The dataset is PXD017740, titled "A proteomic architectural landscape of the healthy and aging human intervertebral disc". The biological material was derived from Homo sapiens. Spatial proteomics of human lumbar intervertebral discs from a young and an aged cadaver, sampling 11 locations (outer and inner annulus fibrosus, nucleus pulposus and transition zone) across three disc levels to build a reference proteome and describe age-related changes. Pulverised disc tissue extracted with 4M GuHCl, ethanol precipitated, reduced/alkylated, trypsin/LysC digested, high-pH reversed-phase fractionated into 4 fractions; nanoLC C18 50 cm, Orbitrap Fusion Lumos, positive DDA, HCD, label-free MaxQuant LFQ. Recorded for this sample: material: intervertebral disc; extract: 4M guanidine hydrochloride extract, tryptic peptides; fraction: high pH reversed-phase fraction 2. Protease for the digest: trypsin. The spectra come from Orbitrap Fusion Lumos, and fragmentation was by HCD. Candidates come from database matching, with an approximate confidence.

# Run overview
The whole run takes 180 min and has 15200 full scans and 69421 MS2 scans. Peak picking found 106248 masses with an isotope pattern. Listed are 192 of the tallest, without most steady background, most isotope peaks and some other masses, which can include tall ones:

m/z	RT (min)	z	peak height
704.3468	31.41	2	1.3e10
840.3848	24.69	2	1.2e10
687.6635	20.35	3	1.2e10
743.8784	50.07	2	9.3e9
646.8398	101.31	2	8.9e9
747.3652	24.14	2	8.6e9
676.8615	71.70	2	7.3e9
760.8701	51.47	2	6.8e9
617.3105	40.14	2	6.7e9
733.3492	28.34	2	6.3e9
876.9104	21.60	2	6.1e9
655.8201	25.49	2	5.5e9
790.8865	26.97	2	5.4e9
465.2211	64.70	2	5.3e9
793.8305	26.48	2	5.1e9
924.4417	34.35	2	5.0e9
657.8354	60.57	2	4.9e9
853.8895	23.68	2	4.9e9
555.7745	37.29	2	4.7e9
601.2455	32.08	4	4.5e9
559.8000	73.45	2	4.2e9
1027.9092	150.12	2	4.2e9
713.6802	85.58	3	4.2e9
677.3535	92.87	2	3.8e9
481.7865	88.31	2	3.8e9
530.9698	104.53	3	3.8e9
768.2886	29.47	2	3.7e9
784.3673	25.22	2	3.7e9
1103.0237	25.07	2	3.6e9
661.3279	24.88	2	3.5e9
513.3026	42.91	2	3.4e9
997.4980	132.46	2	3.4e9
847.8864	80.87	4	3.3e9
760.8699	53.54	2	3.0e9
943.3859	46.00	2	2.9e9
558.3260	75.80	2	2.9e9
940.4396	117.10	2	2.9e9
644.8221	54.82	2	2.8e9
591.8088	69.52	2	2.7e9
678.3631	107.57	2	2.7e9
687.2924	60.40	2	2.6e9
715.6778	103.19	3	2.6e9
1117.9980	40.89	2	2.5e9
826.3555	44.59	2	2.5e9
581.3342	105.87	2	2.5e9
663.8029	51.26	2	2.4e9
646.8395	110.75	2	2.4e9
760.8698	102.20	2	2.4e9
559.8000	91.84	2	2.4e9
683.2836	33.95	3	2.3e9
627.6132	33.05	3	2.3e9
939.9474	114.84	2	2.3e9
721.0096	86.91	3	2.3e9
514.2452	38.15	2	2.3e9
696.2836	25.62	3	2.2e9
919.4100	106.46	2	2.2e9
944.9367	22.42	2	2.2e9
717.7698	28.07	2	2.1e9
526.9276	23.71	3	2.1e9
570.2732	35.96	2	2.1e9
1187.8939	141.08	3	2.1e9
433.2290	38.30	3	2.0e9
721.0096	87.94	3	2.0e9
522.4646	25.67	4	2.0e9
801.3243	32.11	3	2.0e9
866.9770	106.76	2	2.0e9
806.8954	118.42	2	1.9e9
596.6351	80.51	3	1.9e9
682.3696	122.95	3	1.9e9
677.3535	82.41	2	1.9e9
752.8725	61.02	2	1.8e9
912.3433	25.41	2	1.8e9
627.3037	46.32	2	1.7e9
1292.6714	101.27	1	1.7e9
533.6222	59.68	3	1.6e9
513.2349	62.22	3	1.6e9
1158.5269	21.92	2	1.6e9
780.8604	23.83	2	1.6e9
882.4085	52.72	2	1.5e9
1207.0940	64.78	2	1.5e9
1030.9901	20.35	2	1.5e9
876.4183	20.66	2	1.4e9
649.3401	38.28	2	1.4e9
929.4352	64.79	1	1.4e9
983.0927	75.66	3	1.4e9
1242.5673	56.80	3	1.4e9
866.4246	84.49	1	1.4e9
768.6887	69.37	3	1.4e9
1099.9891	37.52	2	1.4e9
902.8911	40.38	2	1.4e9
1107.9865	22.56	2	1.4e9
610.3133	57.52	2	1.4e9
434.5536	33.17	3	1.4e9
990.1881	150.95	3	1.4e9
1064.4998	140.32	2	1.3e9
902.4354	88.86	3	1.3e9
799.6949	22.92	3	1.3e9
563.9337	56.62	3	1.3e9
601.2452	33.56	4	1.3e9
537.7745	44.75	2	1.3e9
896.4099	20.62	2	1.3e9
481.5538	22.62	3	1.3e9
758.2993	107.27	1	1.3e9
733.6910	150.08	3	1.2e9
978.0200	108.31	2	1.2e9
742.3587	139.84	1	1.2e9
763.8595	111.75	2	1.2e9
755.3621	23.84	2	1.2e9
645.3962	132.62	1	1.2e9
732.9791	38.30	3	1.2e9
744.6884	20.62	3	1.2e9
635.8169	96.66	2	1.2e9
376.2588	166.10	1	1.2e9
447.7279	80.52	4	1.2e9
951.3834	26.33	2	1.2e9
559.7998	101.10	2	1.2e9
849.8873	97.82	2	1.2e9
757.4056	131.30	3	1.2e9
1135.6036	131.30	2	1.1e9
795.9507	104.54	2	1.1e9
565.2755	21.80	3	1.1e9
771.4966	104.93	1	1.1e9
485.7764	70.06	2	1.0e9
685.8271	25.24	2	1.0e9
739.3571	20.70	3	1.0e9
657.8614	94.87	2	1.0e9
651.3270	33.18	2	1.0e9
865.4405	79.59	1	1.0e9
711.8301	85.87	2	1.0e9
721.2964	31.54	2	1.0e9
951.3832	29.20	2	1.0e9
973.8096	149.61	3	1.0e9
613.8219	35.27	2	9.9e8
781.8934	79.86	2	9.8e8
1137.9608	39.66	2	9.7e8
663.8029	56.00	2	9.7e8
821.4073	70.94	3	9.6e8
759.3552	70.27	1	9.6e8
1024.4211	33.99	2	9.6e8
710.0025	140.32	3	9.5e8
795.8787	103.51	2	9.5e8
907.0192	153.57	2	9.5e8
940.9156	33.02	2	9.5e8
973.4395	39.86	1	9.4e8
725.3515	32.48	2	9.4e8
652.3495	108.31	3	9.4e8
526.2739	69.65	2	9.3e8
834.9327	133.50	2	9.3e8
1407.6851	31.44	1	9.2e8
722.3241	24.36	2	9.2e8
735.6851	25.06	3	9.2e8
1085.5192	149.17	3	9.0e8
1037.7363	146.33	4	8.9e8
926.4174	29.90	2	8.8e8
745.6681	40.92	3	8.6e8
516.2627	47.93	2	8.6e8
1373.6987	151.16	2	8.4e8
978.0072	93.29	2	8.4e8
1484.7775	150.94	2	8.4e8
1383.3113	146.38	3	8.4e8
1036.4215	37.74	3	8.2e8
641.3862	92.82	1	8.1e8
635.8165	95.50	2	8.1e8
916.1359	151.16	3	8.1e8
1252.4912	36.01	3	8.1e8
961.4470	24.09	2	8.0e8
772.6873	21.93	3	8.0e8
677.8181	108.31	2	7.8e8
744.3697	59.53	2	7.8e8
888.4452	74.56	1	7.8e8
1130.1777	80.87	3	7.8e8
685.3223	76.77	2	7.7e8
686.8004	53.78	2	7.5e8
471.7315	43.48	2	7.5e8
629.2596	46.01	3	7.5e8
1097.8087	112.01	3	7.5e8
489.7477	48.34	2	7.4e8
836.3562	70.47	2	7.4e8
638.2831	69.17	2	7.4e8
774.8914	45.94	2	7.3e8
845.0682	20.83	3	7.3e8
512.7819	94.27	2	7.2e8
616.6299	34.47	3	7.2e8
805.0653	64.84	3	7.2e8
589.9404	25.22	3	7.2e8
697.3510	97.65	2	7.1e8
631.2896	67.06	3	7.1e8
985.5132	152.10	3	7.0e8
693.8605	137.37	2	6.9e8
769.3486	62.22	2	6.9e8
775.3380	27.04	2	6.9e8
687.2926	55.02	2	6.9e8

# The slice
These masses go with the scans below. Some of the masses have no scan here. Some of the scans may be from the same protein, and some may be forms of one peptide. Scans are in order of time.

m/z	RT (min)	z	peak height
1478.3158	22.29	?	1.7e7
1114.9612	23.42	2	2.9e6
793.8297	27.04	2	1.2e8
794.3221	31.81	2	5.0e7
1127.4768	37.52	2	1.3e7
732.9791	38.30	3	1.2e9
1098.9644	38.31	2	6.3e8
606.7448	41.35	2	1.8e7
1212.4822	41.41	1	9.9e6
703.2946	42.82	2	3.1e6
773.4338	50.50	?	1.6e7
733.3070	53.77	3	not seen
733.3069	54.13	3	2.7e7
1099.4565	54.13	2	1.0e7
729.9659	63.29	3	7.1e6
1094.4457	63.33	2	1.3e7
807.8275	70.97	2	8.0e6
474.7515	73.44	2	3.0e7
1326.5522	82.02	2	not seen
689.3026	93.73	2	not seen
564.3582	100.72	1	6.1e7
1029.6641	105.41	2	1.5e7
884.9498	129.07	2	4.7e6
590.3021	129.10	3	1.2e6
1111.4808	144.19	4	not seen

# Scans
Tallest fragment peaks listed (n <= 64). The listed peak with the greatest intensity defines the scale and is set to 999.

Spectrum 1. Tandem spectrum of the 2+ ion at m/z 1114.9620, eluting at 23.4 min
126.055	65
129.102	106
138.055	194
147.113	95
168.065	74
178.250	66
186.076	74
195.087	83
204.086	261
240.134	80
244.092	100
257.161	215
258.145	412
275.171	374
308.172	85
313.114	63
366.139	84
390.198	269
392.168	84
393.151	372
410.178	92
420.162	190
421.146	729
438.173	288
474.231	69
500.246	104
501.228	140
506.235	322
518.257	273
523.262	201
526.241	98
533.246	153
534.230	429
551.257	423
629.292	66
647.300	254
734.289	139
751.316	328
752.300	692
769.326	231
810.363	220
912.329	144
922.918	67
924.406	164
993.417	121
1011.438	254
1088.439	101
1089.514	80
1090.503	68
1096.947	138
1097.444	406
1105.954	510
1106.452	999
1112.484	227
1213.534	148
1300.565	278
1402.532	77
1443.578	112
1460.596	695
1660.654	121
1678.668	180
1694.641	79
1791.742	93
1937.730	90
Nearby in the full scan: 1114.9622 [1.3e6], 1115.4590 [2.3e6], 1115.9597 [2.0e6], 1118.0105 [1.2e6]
Best hit: QDGHLW(+31.99)C(+57.02)STTSNYEQDQK (prob. 0.90)
Fragment matches: y1-H2O 129.102; y1 147.113; internal GH 195.087; b2 244.092; y2-H2O 257.161; y2-NH3 258.145; y2 275.171; internal GHL 308.172; y3 390.198; a4 410.178; b4-H2O 420.162; b4-NH3 421.146; b4 438.173; y4-H2O 500.246; y4-NH3 501.228; y4 518.257; a5 523.262; internal GHLW(+31.99) 526.241; b5-H2O 533.246; b5-NH3 534.230; b5 551.257; y5-H2O 629.292; y5 647.300; b6-H2O 751.316; b6-NH3 752.300; b6 769.326; y6 810.363; b7-NH3 912.329; y7 924.406; y16^2 993.417; y8 1011.438; parent-H2O^2 1105.954; parent-NH3^2 1106.452; y9 1112.484; y10 1213.534; y11 1300.565; b12-NH3 1402.532; y12-NH3 1443.578; y12 1460.596; y13-H2O 1660.654; y13 1678.668; b14-NH3 1694.641; y14 1791.742; b16-NH3 1937.730

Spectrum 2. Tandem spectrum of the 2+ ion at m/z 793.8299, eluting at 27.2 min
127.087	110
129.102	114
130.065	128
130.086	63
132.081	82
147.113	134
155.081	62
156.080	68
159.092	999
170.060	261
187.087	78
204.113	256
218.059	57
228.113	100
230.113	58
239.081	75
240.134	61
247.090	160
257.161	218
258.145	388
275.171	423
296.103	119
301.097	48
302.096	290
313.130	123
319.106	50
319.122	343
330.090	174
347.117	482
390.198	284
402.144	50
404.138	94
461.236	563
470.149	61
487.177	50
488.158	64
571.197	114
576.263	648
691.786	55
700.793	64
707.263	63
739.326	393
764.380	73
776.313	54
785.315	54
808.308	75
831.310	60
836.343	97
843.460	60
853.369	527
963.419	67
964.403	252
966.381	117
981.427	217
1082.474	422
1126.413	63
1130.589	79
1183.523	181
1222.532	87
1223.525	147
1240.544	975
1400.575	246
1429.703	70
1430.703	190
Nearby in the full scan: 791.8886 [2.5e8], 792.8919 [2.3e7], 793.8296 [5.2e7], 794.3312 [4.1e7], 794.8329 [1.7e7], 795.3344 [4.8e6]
Best hit: WC(+57.02)GTTQNYDADQK (prob. 0.99)
Fragment matches: y1-H2O 129.102; y1-NH3 130.086; y1 147.113; imm. W 159.092; internal C(+57.02)G 218.059; internal TQ 230.113; y2-H2O 257.161; y2-NH3 258.145; y2 275.171; internal C(+57.02)GT-H2O 301.097; internal DAD 302.096; internal C(+57.02)GT 319.106; a2 319.122; b2 347.117; y3 390.198; b3 404.138; y4 461.236; b4-H2O 487.177; y5 576.263; y12-H2O^2 691.786; y12^2 700.793; y6 739.326; parent-NH3^2 785.315; b7-NH3 831.310; y7-NH3 836.343; y7 853.369; y8-H2O 963.419; y8-NH3 964.403; y8 981.427; y9 1082.474; y10 1183.523; y11-H2O 1222.532; y11-NH3 1223.525; y11 1240.544; y12 1400.575

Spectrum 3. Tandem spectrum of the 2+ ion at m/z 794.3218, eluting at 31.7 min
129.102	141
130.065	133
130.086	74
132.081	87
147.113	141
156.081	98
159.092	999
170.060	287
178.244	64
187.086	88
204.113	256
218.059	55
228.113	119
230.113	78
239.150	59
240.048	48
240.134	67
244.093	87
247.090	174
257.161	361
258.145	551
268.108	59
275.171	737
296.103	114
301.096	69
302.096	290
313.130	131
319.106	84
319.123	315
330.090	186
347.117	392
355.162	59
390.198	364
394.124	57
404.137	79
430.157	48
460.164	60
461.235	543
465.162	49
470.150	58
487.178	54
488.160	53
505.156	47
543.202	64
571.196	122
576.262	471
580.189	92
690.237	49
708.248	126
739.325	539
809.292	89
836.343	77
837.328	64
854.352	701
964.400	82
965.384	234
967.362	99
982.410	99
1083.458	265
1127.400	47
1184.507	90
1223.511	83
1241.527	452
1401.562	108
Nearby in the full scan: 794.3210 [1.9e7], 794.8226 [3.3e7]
Against scan 2, this peptide measures about 0.98 Da heavier. The peaks in common include that scan's b2, b3, y1, y2, y3, y4, y5 and y6. Shifted by that mass: scan 2's y7 to 854.352, y8 to 982.410, y9 to 1083.458, y10 to 1184.507, y11 to 1241.527.
Best hit: WC(+57.02)GTTQN(+0.98)YDADQK (prob. 0.99)
Fragment matches: y1-H2O 129.102; y1-NH3 130.086; y1 147.113; imm. W 159.092; internal C(+57.02)G 218.059; internal TQ 230.113; internal QN(+0.98) 244.093; y2-H2O 257.161; y2-NH3 258.145; y2 275.171; internal C(+57.02)GT-H2O 301.096; internal DAD 302.096; internal C(+57.02)GT 319.106; a2 319.123; b2 347.117; y3 390.198; internal N(+0.98)YD 394.124; b3 404.137; internal DADQ 430.157; y4 461.235; internal N(+0.98)YDA 465.162; b4-H2O 487.178; y5 576.262; y6 739.325; y7-H2O 836.343; y7-NH3 837.328; y7 854.352; y8-H2O 964.400; y8-NH3 965.384; y8 982.410; y9 1083.458; b9 1127.400; y10 1184.507; y11-H2O 1223.511; y11 1241.527; y12 1401.562

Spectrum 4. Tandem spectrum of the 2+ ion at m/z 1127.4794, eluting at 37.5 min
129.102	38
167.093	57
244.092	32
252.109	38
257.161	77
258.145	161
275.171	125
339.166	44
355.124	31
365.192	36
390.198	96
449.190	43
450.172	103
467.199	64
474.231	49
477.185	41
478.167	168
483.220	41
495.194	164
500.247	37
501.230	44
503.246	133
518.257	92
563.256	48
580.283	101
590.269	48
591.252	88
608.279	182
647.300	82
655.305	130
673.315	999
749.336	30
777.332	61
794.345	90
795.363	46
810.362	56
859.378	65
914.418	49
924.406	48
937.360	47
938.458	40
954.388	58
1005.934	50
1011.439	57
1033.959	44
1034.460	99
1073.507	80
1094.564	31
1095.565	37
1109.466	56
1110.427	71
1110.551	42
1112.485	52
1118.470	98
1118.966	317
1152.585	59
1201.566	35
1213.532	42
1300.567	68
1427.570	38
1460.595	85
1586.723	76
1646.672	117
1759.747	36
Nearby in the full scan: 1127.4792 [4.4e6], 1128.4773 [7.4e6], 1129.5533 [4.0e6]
Against scan 1, the neutral mass is about 25.03 Da heavier. The peaks in common include scan 1's y5, y6, y7, y8, y9, y10, y11 and y12. Shifted by that mass, divided by the ion's charge: scan 1's y16^2 to 1005.934.
Best hit: QDGH(+57.02)LWC(+57.02)STTSNYEQDQK (prob. 0.70)
Fragment matches: y1-H2O 129.102; b2 244.092; internal GH(+57.02) 252.109; y2-H2O 257.161; y2-NH3 258.145; y2 275.171; internal GH(+57.02)L 365.192; y3 390.198; a4 467.199; b4-H2O 477.185; b4-NH3 478.167; b4 495.194; y4-H2O 500.247; y4-NH3 501.230; y4 518.257; a5 580.283; b5-H2O 590.269; b5-NH3 591.252; b5 608.279; y5 647.300; b6-NH3 777.332; y6 810.362; y7 924.406; b7-NH3 937.360; b7 954.388; y16^2 1005.934; y8 1011.439; y9 1112.485; parent-H2O^2 1118.470; parent-NH3^2 1118.966; y10 1213.532; y11 1300.567; b12-NH3 1427.570; y12 1460.595; y13 1646.672; y14 1759.747

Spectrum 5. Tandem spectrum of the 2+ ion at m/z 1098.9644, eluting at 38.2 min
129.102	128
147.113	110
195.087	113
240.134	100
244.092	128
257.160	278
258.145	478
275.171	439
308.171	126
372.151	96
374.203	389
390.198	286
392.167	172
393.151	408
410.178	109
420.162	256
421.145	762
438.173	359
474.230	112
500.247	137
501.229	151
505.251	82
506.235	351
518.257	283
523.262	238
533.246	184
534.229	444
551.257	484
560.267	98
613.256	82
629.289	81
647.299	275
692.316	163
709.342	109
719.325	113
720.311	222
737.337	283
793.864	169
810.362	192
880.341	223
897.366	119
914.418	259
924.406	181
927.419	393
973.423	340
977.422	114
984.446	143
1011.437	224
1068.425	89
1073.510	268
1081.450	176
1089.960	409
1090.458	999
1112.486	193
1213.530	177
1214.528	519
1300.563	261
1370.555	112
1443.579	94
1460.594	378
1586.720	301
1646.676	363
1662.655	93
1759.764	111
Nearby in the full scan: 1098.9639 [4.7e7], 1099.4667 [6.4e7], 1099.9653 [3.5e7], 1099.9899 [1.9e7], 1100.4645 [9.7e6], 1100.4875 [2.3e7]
Compared with scan 1, the neutral mass is about 32.00 Da lighter. The peaks in common include scan 1's y5, y6, y7, y8, y9, y10, y11 and y12. Shifted by that mass, divided by the ion's charge: that scan's b6 to 737.337, y13 to 1646.676, y14 to 1759.764, y16^2 to 977.422.
Best hit: QDGHLWC(+57.02)STTSNYEQDQK (prob. 0.99)
Fragment matches: y1-H2O 129.102; y1 147.113; internal GH 195.087; b2 244.092; y2-H2O 257.160; y2-NH3 258.145; y2 275.171; internal GHL 308.171; internal QDQ 372.151; y3 390.198; a4 410.178; b4-H2O 420.162; b4-NH3 421.145; b4 438.173; y4-H2O 500.247; y4-NH3 501.229; y4 518.257; a5 523.262; b5-H2O 533.246; b5-NH3 534.229; b5 551.257; y5-H2O 629.289; y5 647.299; a6 709.342; b6-H2O 719.325; b6-NH3 720.311; b6 737.337; y6 810.362; b7-NH3 880.341; b7 897.366; y7 924.406; y16^2 977.422; y8 1011.437; b9-NH3 1068.425; parent-H2O^2 1089.960; parent-NH3^2 1090.458; y9 1112.486; y10 1213.530; y11 1300.563; y12-NH3 1443.579; y12 1460.594; y13 1646.676; b14-NH3 1662.655; y14 1759.764

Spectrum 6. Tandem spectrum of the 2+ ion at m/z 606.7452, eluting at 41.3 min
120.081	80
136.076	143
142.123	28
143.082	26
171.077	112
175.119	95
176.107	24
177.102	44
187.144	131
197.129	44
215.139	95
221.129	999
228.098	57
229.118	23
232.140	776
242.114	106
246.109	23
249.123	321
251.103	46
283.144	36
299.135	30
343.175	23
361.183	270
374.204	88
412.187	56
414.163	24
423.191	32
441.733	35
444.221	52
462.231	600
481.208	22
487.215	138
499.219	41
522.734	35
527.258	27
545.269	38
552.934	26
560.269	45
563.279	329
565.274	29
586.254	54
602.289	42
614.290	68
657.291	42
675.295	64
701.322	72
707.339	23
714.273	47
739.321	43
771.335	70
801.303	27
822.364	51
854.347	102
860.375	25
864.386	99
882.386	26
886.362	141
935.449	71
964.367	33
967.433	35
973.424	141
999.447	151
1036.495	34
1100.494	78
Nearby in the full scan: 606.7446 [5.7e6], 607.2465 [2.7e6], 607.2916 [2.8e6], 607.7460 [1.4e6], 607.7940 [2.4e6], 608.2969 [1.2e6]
Best hit: TFYSC(+47.98)TTEGR (prob. 0.90)
Fragment matches: imm. F 120.081; imm. Y 136.076; y1 175.119; a2 221.129; y2 232.140; b2 249.123; internal YS 251.103; y3-H2O 343.175; y3 361.183; b3 412.187; y4-H2O 444.221; y4 462.231; b4-H2O 481.208; b4 499.219; y5-H2O 545.269; y5 563.279; y6 714.273; y7 801.303; y8 964.367

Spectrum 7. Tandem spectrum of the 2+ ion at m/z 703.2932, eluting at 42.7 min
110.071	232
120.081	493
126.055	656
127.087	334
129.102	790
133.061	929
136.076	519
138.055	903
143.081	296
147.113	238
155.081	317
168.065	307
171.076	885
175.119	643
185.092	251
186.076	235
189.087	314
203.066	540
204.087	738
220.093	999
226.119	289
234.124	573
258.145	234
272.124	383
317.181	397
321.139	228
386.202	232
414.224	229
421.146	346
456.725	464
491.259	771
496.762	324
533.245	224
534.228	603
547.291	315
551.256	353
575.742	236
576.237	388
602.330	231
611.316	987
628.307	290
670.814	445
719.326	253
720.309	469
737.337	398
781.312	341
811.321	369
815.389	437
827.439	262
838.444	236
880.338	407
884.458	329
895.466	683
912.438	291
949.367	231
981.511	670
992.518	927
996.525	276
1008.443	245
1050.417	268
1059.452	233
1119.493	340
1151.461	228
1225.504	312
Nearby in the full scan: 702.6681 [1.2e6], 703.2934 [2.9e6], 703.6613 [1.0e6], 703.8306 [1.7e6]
Relative to scan 5, this peptide measures about 791.34 Da lighter. Shared peaks include that scan's b5 and b6. Shifted by that mass: scan 5's y7 to 133.061 (y1 here), y8 to 220.093 (y2 here), y9 to 321.139 (y3 here).
Best hit: QDGHLWC(+57.02)STTSN (prob. 0.90)
Fragment matches: imm. H 110.071; y1 133.061; y2-NH3 203.066; y2 220.093; y3 321.139; b4-NH3 421.146; b5-H2O 533.245; b5-NH3 534.228; b5 551.256; b6-H2O 719.326; b6-NH3 720.309; b6 737.337; b7-NH3 880.338

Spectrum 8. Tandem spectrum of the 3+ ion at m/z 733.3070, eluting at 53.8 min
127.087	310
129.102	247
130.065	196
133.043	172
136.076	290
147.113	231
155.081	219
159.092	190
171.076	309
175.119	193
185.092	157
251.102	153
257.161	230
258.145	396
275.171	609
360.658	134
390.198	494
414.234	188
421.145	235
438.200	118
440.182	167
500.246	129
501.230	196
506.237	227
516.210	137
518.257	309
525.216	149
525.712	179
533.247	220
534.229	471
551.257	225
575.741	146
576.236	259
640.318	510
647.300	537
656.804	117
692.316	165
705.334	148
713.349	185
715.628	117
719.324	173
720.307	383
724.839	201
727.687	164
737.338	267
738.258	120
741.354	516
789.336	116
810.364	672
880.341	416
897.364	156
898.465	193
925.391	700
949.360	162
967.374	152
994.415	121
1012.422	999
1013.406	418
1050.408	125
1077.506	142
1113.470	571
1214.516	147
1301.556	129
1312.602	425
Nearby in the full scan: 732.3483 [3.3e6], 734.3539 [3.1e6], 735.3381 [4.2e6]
Against scan 5, the neutral mass is about 0.98 Da heavier. Recurring here: scan 5's b6, b7, y1, y2, y3, y4, y5 and y6. Shifted by that mass: scan 5's y7 to 925.391, y8 to 1012.422, y9 to 1113.470, y10 to 1214.516, y11 to 1301.556.
Best hit: QDGHLWC(+57.02)STTSN(+0.98)YEQDQK (prob. 0.99)
Fragment matches: y1-H2O 129.102; imm. C(cam) 133.043; imm. Y 136.076; y1 147.113; imm. W 159.092; y2-H2O 257.161; y2-NH3 258.145; y2 275.171; b6-NH3^2 360.658; y3 390.198; b4-NH3 421.145; b7-H2O^2 440.182; y4-H2O 500.246; y4-NH3 501.230; y4 518.257; b5-H2O 533.247; b5-NH3 534.229; b5 551.257; y5 647.300; b6-H2O 719.324; b6-NH3 720.307; b6 737.338; y6 810.364; b7-NH3 880.341; b7 897.364; y7 925.391; b8-NH3 967.374; y8-H2O 994.415; y8 1012.422; y9 1113.470; y10 1214.516; y11 1301.556

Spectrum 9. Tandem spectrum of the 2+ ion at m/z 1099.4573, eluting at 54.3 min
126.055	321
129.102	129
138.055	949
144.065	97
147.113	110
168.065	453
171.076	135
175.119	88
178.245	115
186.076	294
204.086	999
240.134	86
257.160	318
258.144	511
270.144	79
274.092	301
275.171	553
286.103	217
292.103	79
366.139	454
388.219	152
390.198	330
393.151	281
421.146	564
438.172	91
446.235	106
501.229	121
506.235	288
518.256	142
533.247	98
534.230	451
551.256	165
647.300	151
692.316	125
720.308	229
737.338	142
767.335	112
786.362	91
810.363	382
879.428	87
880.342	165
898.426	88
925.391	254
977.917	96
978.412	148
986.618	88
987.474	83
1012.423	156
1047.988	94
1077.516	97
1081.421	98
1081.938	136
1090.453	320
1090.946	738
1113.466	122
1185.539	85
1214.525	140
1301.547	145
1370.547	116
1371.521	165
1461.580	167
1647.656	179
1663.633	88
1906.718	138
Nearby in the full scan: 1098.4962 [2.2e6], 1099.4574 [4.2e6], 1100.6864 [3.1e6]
The same neutral mass as scan 8, in a different charge state. The peaks in common include scan 8's y4, y5, y6, y7, y8, y9, y10 and y11.
Best hit: QDGHLWC(+57.02)STTSN(+0.98)YEQDQK (prob. 0.99)
Fragment matches: y1-H2O 129.102; y1 147.113; y2-H2O 257.160; y2-NH3 258.144; y2 275.171; y3 390.198; b4-NH3 421.146; b4 438.172; y4-NH3 501.229; y4 518.256; b5-H2O 533.247; b5-NH3 534.230; b5 551.256; y5 647.300; b6-NH3 720.308; b6 737.338; y6 810.363; b7-NH3 880.342; y7 925.391; y16^2 977.917; y16^2 iso1 978.412; y8 1012.423; parent-H2O^2 1090.453; parent-NH3^2 1090.946; y9 1113.466; y10 1214.525; y11 1301.547; b12-H2O 1370.547; b12-NH3 1371.521; y12 1461.580; y13 1647.656; b14-NH3 1663.633; b16-NH3 1906.718

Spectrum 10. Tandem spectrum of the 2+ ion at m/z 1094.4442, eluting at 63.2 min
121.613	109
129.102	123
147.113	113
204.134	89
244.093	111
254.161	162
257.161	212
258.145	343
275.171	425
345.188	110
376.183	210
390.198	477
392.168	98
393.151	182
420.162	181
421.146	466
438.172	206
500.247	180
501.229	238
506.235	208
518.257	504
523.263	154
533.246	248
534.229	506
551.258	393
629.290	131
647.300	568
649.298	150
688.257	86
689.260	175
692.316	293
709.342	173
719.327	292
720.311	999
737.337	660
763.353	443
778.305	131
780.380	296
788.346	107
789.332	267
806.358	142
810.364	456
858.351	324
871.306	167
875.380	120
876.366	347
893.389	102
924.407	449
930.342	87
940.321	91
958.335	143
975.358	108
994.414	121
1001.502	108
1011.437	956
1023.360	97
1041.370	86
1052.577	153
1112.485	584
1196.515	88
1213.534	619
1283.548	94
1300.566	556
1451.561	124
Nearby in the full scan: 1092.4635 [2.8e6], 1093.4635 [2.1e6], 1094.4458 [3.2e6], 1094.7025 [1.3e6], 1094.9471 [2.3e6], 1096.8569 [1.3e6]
Relative to scan 5, this peptide measures about 9.04 Da lighter. Shared peaks include scan 5's y4, y5, y6, y7, y8, y9, y10 and y11. Moved by the same mass: that scan's y12 to 1451.561.
Best hit: QDGHLWC(+47.98)STTSNYEQDQK (prob. 0.90)
Fragment matches: y1-H2O 129.102; y1 147.113; b2 244.093; y2-H2O 257.161; y2-NH3 258.145; y2 275.171; y3 390.198; b4-H2O 420.162; b4-NH3 421.146; b4 438.172; y4-H2O 500.247; y4-NH3 501.229; y4 518.257; a5 523.263; b5-H2O 533.246; b5-NH3 534.229; b5 551.258; y5-H2O 629.290; y5 647.300; a6 709.342; b6-H2O 719.327; b6-NH3 720.311; b6 737.337; y6 810.364; b7-NH3 871.306; y7 924.407; b8-NH3 958.335; b8 975.358; y8-NH3 994.414; y8 1011.437; y9 1112.485; y10-NH3 1196.515; y10 1213.534; y11-NH3 1283.548; y11 1300.566; y12 1451.561

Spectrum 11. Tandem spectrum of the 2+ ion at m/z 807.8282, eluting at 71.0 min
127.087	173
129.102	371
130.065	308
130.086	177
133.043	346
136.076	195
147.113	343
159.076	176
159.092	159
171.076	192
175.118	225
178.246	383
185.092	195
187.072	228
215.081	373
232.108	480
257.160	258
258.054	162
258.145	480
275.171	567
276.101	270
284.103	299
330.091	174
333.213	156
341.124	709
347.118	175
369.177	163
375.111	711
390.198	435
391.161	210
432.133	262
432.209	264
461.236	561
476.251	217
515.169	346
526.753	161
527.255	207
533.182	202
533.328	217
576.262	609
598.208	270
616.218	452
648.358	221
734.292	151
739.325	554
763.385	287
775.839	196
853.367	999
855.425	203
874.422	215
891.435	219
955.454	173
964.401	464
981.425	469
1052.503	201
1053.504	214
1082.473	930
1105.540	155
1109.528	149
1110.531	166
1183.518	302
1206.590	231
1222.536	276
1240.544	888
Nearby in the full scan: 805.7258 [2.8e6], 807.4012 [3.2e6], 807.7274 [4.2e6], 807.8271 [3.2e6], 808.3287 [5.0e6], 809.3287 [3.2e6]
Compared with scan 2, the neutral mass is about 28.00 Da heavier. Shared peaks include scan 2's y4, y5, y6, y7, y8, y9, y10 and y11. Moved by the same mass: scan 2's b2 to 375.111, b3 to 432.133.
Best hit: (+27.99)-WC(+57.02)GTTQNYDADQK (prob. 0.90)
Fragment matches: y1-H2O 129.102; y1-NH3 130.086; imm. C(cam) 133.043; imm. Y 136.076; y1 147.113; internal GT 159.076; imm. W 159.092; internal DA 187.072; b1 215.081; y2-H2O 257.160; y2-NH3 258.145; y2 275.171; a2 347.118; b2 375.111; y3 390.198; b3 432.133; y4 461.236; b4-H2O 515.169; b4 533.182; y5 576.262; b5-H2O 616.218; y6 739.325; y7 853.367; y8-NH3 964.401; y8 981.425; y9 1082.473; y10 1183.518; y11-H2O 1222.536; y11 1240.544

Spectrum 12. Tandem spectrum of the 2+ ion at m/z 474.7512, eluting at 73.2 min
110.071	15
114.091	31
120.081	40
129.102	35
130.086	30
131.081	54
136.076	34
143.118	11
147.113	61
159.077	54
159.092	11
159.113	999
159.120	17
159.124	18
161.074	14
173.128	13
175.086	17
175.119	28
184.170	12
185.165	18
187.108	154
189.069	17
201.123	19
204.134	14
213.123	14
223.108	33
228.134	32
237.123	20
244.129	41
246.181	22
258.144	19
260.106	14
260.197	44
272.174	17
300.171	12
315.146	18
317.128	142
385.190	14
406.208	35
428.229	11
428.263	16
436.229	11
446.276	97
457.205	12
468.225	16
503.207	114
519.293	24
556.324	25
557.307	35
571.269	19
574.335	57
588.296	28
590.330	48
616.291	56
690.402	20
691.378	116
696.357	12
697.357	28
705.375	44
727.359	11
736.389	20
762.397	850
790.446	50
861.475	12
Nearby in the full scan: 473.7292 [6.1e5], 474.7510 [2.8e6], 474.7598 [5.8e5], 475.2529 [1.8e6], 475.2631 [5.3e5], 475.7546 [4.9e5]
Best hit: SVGMQWLK (prob. 0.99)
Fragment matches: y1-H2O 129.102; y1-NH3 130.086; y1 147.113; imm. W 159.092; a2 159.113; internal GM-CO 161.074; b2 187.108; internal GM 189.069; b3 244.129; internal MQ 260.106; y2 260.197; internal WL-CO 272.174; internal WL 300.171; internal QW 315.146; internal GMQ 317.128; internal QWL 428.229; y3-H2O 428.263; y3 446.276; internal GMQW 503.207; y4-H2O 556.324; y4-NH3 557.307; y4 574.335; y5 705.375; y6 762.397

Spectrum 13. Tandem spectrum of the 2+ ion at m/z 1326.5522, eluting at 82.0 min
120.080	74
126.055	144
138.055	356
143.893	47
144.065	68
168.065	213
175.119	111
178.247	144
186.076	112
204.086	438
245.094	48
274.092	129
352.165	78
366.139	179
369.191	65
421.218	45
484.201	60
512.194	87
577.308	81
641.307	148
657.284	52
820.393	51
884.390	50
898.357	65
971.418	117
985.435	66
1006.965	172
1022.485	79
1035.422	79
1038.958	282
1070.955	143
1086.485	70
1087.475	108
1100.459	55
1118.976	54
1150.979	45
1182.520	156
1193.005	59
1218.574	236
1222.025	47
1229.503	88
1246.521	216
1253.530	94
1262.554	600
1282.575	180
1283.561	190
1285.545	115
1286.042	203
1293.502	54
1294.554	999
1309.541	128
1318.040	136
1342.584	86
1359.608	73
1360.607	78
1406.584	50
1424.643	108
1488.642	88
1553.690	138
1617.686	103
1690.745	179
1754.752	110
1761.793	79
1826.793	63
Best hit: FGFC(+57.02)PM(+15.99)AAHEEIC(+57.02)TTNEGVM(+15.99)YR (prob. 0.99)
Fragment matches: imm. F 120.080; y1 175.119; b3 352.165; y3-CH4SO 421.218; a4 484.201; b4 512.194; y5-CH4SO 577.308; y5 641.307; y7-CH4SO 820.393; y7 884.390; b8 898.357; b9-CH4SO 971.418; y8 985.435; y9-CH4SO 1022.485; b9 1035.422; y18-CH4SO^2 1038.958; y18^2 1070.955; y9 1086.485; b10-CH4SO 1100.459; y19-CH4SO^2 1118.976; y19^2 1150.979; y10-CH4SO 1182.520; y10-NH3 1229.503; y10 1246.521; b11 1293.502; parent-CH4SO^2 1294.554; parent-NH3^2 1318.040; y11-NH3 1342.584; y11 1359.608; y11 iso1 1360.607; b12 1406.584; y12-CH4SO 1424.643; y12 1488.642; y13-CH4SO 1553.690; y13 1617.686; y14-CH4SO 1690.745; y14 1754.752; y15-CH4SO 1761.793

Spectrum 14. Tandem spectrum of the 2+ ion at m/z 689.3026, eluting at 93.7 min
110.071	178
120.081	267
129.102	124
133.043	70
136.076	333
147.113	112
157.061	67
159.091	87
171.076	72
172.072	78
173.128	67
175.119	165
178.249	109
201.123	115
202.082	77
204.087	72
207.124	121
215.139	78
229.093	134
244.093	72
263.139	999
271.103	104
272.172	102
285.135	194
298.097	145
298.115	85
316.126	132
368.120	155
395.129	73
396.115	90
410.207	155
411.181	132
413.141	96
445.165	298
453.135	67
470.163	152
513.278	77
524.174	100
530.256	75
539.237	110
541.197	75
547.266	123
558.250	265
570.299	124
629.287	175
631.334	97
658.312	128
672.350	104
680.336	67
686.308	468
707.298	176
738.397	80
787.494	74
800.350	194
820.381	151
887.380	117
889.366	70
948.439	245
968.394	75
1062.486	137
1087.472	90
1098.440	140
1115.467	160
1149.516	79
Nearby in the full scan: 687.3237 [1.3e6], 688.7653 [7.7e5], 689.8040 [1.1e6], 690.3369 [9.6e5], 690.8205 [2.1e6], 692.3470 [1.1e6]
Best hit: GGNSNGALC(+57.02)HFPF (prob. 0.99)
Fragment matches: imm. H 110.071; imm. F 120.081; imm. C(cam) 133.043; b3 229.093; y2 263.139; b4-H2O 298.115; b4 316.126; y3 410.207; internal LC(+57.02)H 411.181; b5-NH3 413.141; internal C(+57.02)HF 445.165; b6-NH3 470.163; b7-NH3 541.197; y4 547.266; internal LC(+57.02)HF 558.250; y5 707.298; y6 820.381; y8 948.439; b10 968.394; y9 1062.486; a11 1087.472; b11-NH3 1098.440; b11 1115.467; y10 1149.516

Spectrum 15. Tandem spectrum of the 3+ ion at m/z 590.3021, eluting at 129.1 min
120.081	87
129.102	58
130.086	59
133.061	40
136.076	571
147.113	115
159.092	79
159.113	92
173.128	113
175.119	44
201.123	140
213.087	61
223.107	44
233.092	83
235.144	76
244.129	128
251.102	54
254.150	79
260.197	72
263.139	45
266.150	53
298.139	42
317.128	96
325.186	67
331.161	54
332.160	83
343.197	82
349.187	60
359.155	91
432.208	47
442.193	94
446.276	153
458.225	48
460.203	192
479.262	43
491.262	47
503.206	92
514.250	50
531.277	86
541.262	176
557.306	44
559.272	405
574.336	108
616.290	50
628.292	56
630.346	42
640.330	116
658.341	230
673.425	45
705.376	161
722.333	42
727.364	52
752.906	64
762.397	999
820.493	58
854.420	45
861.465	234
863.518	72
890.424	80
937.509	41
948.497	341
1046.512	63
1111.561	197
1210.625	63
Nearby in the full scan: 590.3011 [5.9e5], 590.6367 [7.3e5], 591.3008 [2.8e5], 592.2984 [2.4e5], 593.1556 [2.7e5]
Compared with scan 12, the neutral mass is about 820.40 Da heavier. Recurring here: scan 12's y1, y2, y3, y4, y5 and y6.
Best hit: VTDSGVVYSVGMQWLK (prob. 0.99)
Fragment matches: y1-H2O 129.102; y1-NH3 130.086; imm. Y 136.076; y1 147.113; imm. W 159.092; a2 173.128; b2 201.123; internal YS-CO 223.107; internal YS-H2O 233.092; internal VY-CO 235.144; internal SGV 244.129; internal YS 251.102; y2 260.197; internal VY 263.139; b3-H2O 298.139; internal GMQ 317.128; internal SGVV 343.197; internal DSGV 359.155; a5 432.208; b5-H2O 442.193; y3 446.276; b5 460.203; internal GMQW 503.206; a6 531.277; b6-H2O 541.262; y4-NH3 557.306; b6 559.272; y4 574.336; a7 630.346; b7-H2O 640.330; b7 658.341; y5 705.376; y6 762.397; y7 861.465; b9-H2O 890.424; y8 948.497; b11-H2O 1046.512; y9 1111.561; y10 1210.625

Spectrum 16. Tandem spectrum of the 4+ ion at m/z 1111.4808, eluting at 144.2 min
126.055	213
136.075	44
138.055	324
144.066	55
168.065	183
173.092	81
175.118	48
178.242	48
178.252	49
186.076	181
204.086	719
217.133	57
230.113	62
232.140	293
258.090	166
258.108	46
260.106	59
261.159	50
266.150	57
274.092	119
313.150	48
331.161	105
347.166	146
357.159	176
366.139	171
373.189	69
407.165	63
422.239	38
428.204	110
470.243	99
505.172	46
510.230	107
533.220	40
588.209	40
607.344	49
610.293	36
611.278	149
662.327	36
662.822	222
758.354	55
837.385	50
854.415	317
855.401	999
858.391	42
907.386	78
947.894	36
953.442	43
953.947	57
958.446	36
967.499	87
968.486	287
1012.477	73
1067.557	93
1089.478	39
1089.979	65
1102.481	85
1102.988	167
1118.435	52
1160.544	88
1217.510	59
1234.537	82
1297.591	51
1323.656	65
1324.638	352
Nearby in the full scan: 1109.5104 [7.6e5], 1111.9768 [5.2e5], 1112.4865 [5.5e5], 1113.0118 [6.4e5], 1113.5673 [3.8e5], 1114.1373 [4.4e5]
Best hit: QMLC(+57.02)TC(+57.02)LGNGVSC(+57.02)QETAVTQTYGGNSN(+0.98)GEPC(+57.02)VLPFTYN(+0.98)GR (prob. 0.60) / QMLC(+57.02)TC(+57.02)LGNGVSC(+57.02)QETAVTQTYGGN(+0.98)SNGEPC(+57.02)VLPFTYN(+0.98)GR (prob. 0.15)
Fragment matches for the leading candidate: imm. Y 136.075; internal TA 173.092; y1 175.118; internal TQ 230.113; y2 232.140; internal PC(+57.02) 258.090; internal QE 258.108; b2 260.106; internal TQT-H2O 313.150; internal TQT 331.161; y3 347.166; internal PC(+57.02)V 357.159; b3 373.189; y7^2 428.204; internal PC(+57.02)VL 470.243; internal SC(+57.02)QE 505.172; y4 510.230; b4 533.220; y5 611.278; y11^2 662.822; y6 758.354; y7-H2O 837.385; y7 855.401; b7 907.386; y8 968.486; y9 1067.557; y20^2 1102.988; b10-NH3 1118.435; b11-NH3 1217.510; b11 1234.537; y11 1324.638

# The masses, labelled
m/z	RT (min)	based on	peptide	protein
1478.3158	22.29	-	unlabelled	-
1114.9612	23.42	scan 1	QDGHLW(+31.99)C(+57.02)STTSNYEQDQK	FN1
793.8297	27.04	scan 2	WC(+57.02)GTTQNYDADQK	FN1
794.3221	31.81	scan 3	WC(+57.02)GTTQN(+0.98)YDADQK	FN1
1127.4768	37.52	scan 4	QDGH(+57.02)LWC(+57.02)STTSNYEQDQK (uncertain)	FN1, if the peptide is right
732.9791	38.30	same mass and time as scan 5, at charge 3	QDGHLWC(+57.02)STTSNYEQDQK	FN1
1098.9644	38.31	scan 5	QDGHLWC(+57.02)STTSNYEQDQK	FN1
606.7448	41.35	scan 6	TFYSC(+47.98)TTEGR	FN1
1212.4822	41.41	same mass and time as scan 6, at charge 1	TFYSC(+47.98)TTEGR	FN1
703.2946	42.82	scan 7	QDGHLWC(+57.02)STTSN	FN1
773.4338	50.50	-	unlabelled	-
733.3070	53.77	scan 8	QDGHLWC(+57.02)STTSN(+0.98)YEQDQK	FN1
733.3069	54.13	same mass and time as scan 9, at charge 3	QDGHLWC(+57.02)STTSN(+0.98)YEQDQK	FN1
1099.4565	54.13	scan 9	QDGHLWC(+57.02)STTSN(+0.98)YEQDQK	FN1
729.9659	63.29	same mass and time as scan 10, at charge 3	QDGHLWC(+47.98)STTSNYEQDQK	FN1
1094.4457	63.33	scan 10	QDGHLWC(+47.98)STTSNYEQDQK	FN1
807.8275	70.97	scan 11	(+27.99)-WC(+57.02)GTTQNYDADQK	FN1
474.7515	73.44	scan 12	SVGMQWLK	FN1
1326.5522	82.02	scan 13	FGFC(+57.02)PM(+15.99)AAHEEIC(+57.02)TTNEGVM(+15.99)YR	FN1
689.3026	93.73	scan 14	GGNSNGALC(+57.02)HFPF	FN1
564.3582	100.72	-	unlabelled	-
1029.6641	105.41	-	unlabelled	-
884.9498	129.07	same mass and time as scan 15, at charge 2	VTDSGVVYSVGMQWLK	FN1
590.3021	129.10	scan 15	VTDSGVVYSVGMQWLK	FN1
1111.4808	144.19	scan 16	QMLC(+57.02)TC(+57.02)LGNGVSC(+57.02)QETAVTQTYGGNSN(+0.98)GEPC(+57.02)VLPFTYN(+0.98)GR (uncertain)	FN1, if the peptide is right

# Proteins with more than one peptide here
- Scans 1, 2, 3, 5, 6, 7, 8, 9, 10, 11, 12, 13, 14 and 15: 8 peptides of Fibronectin (FN1, P02751). These scans cover residues 309-324, 370-397, 412-424 and 445-479 of its 2477 residues. Scans 4 and 16 may belong here too.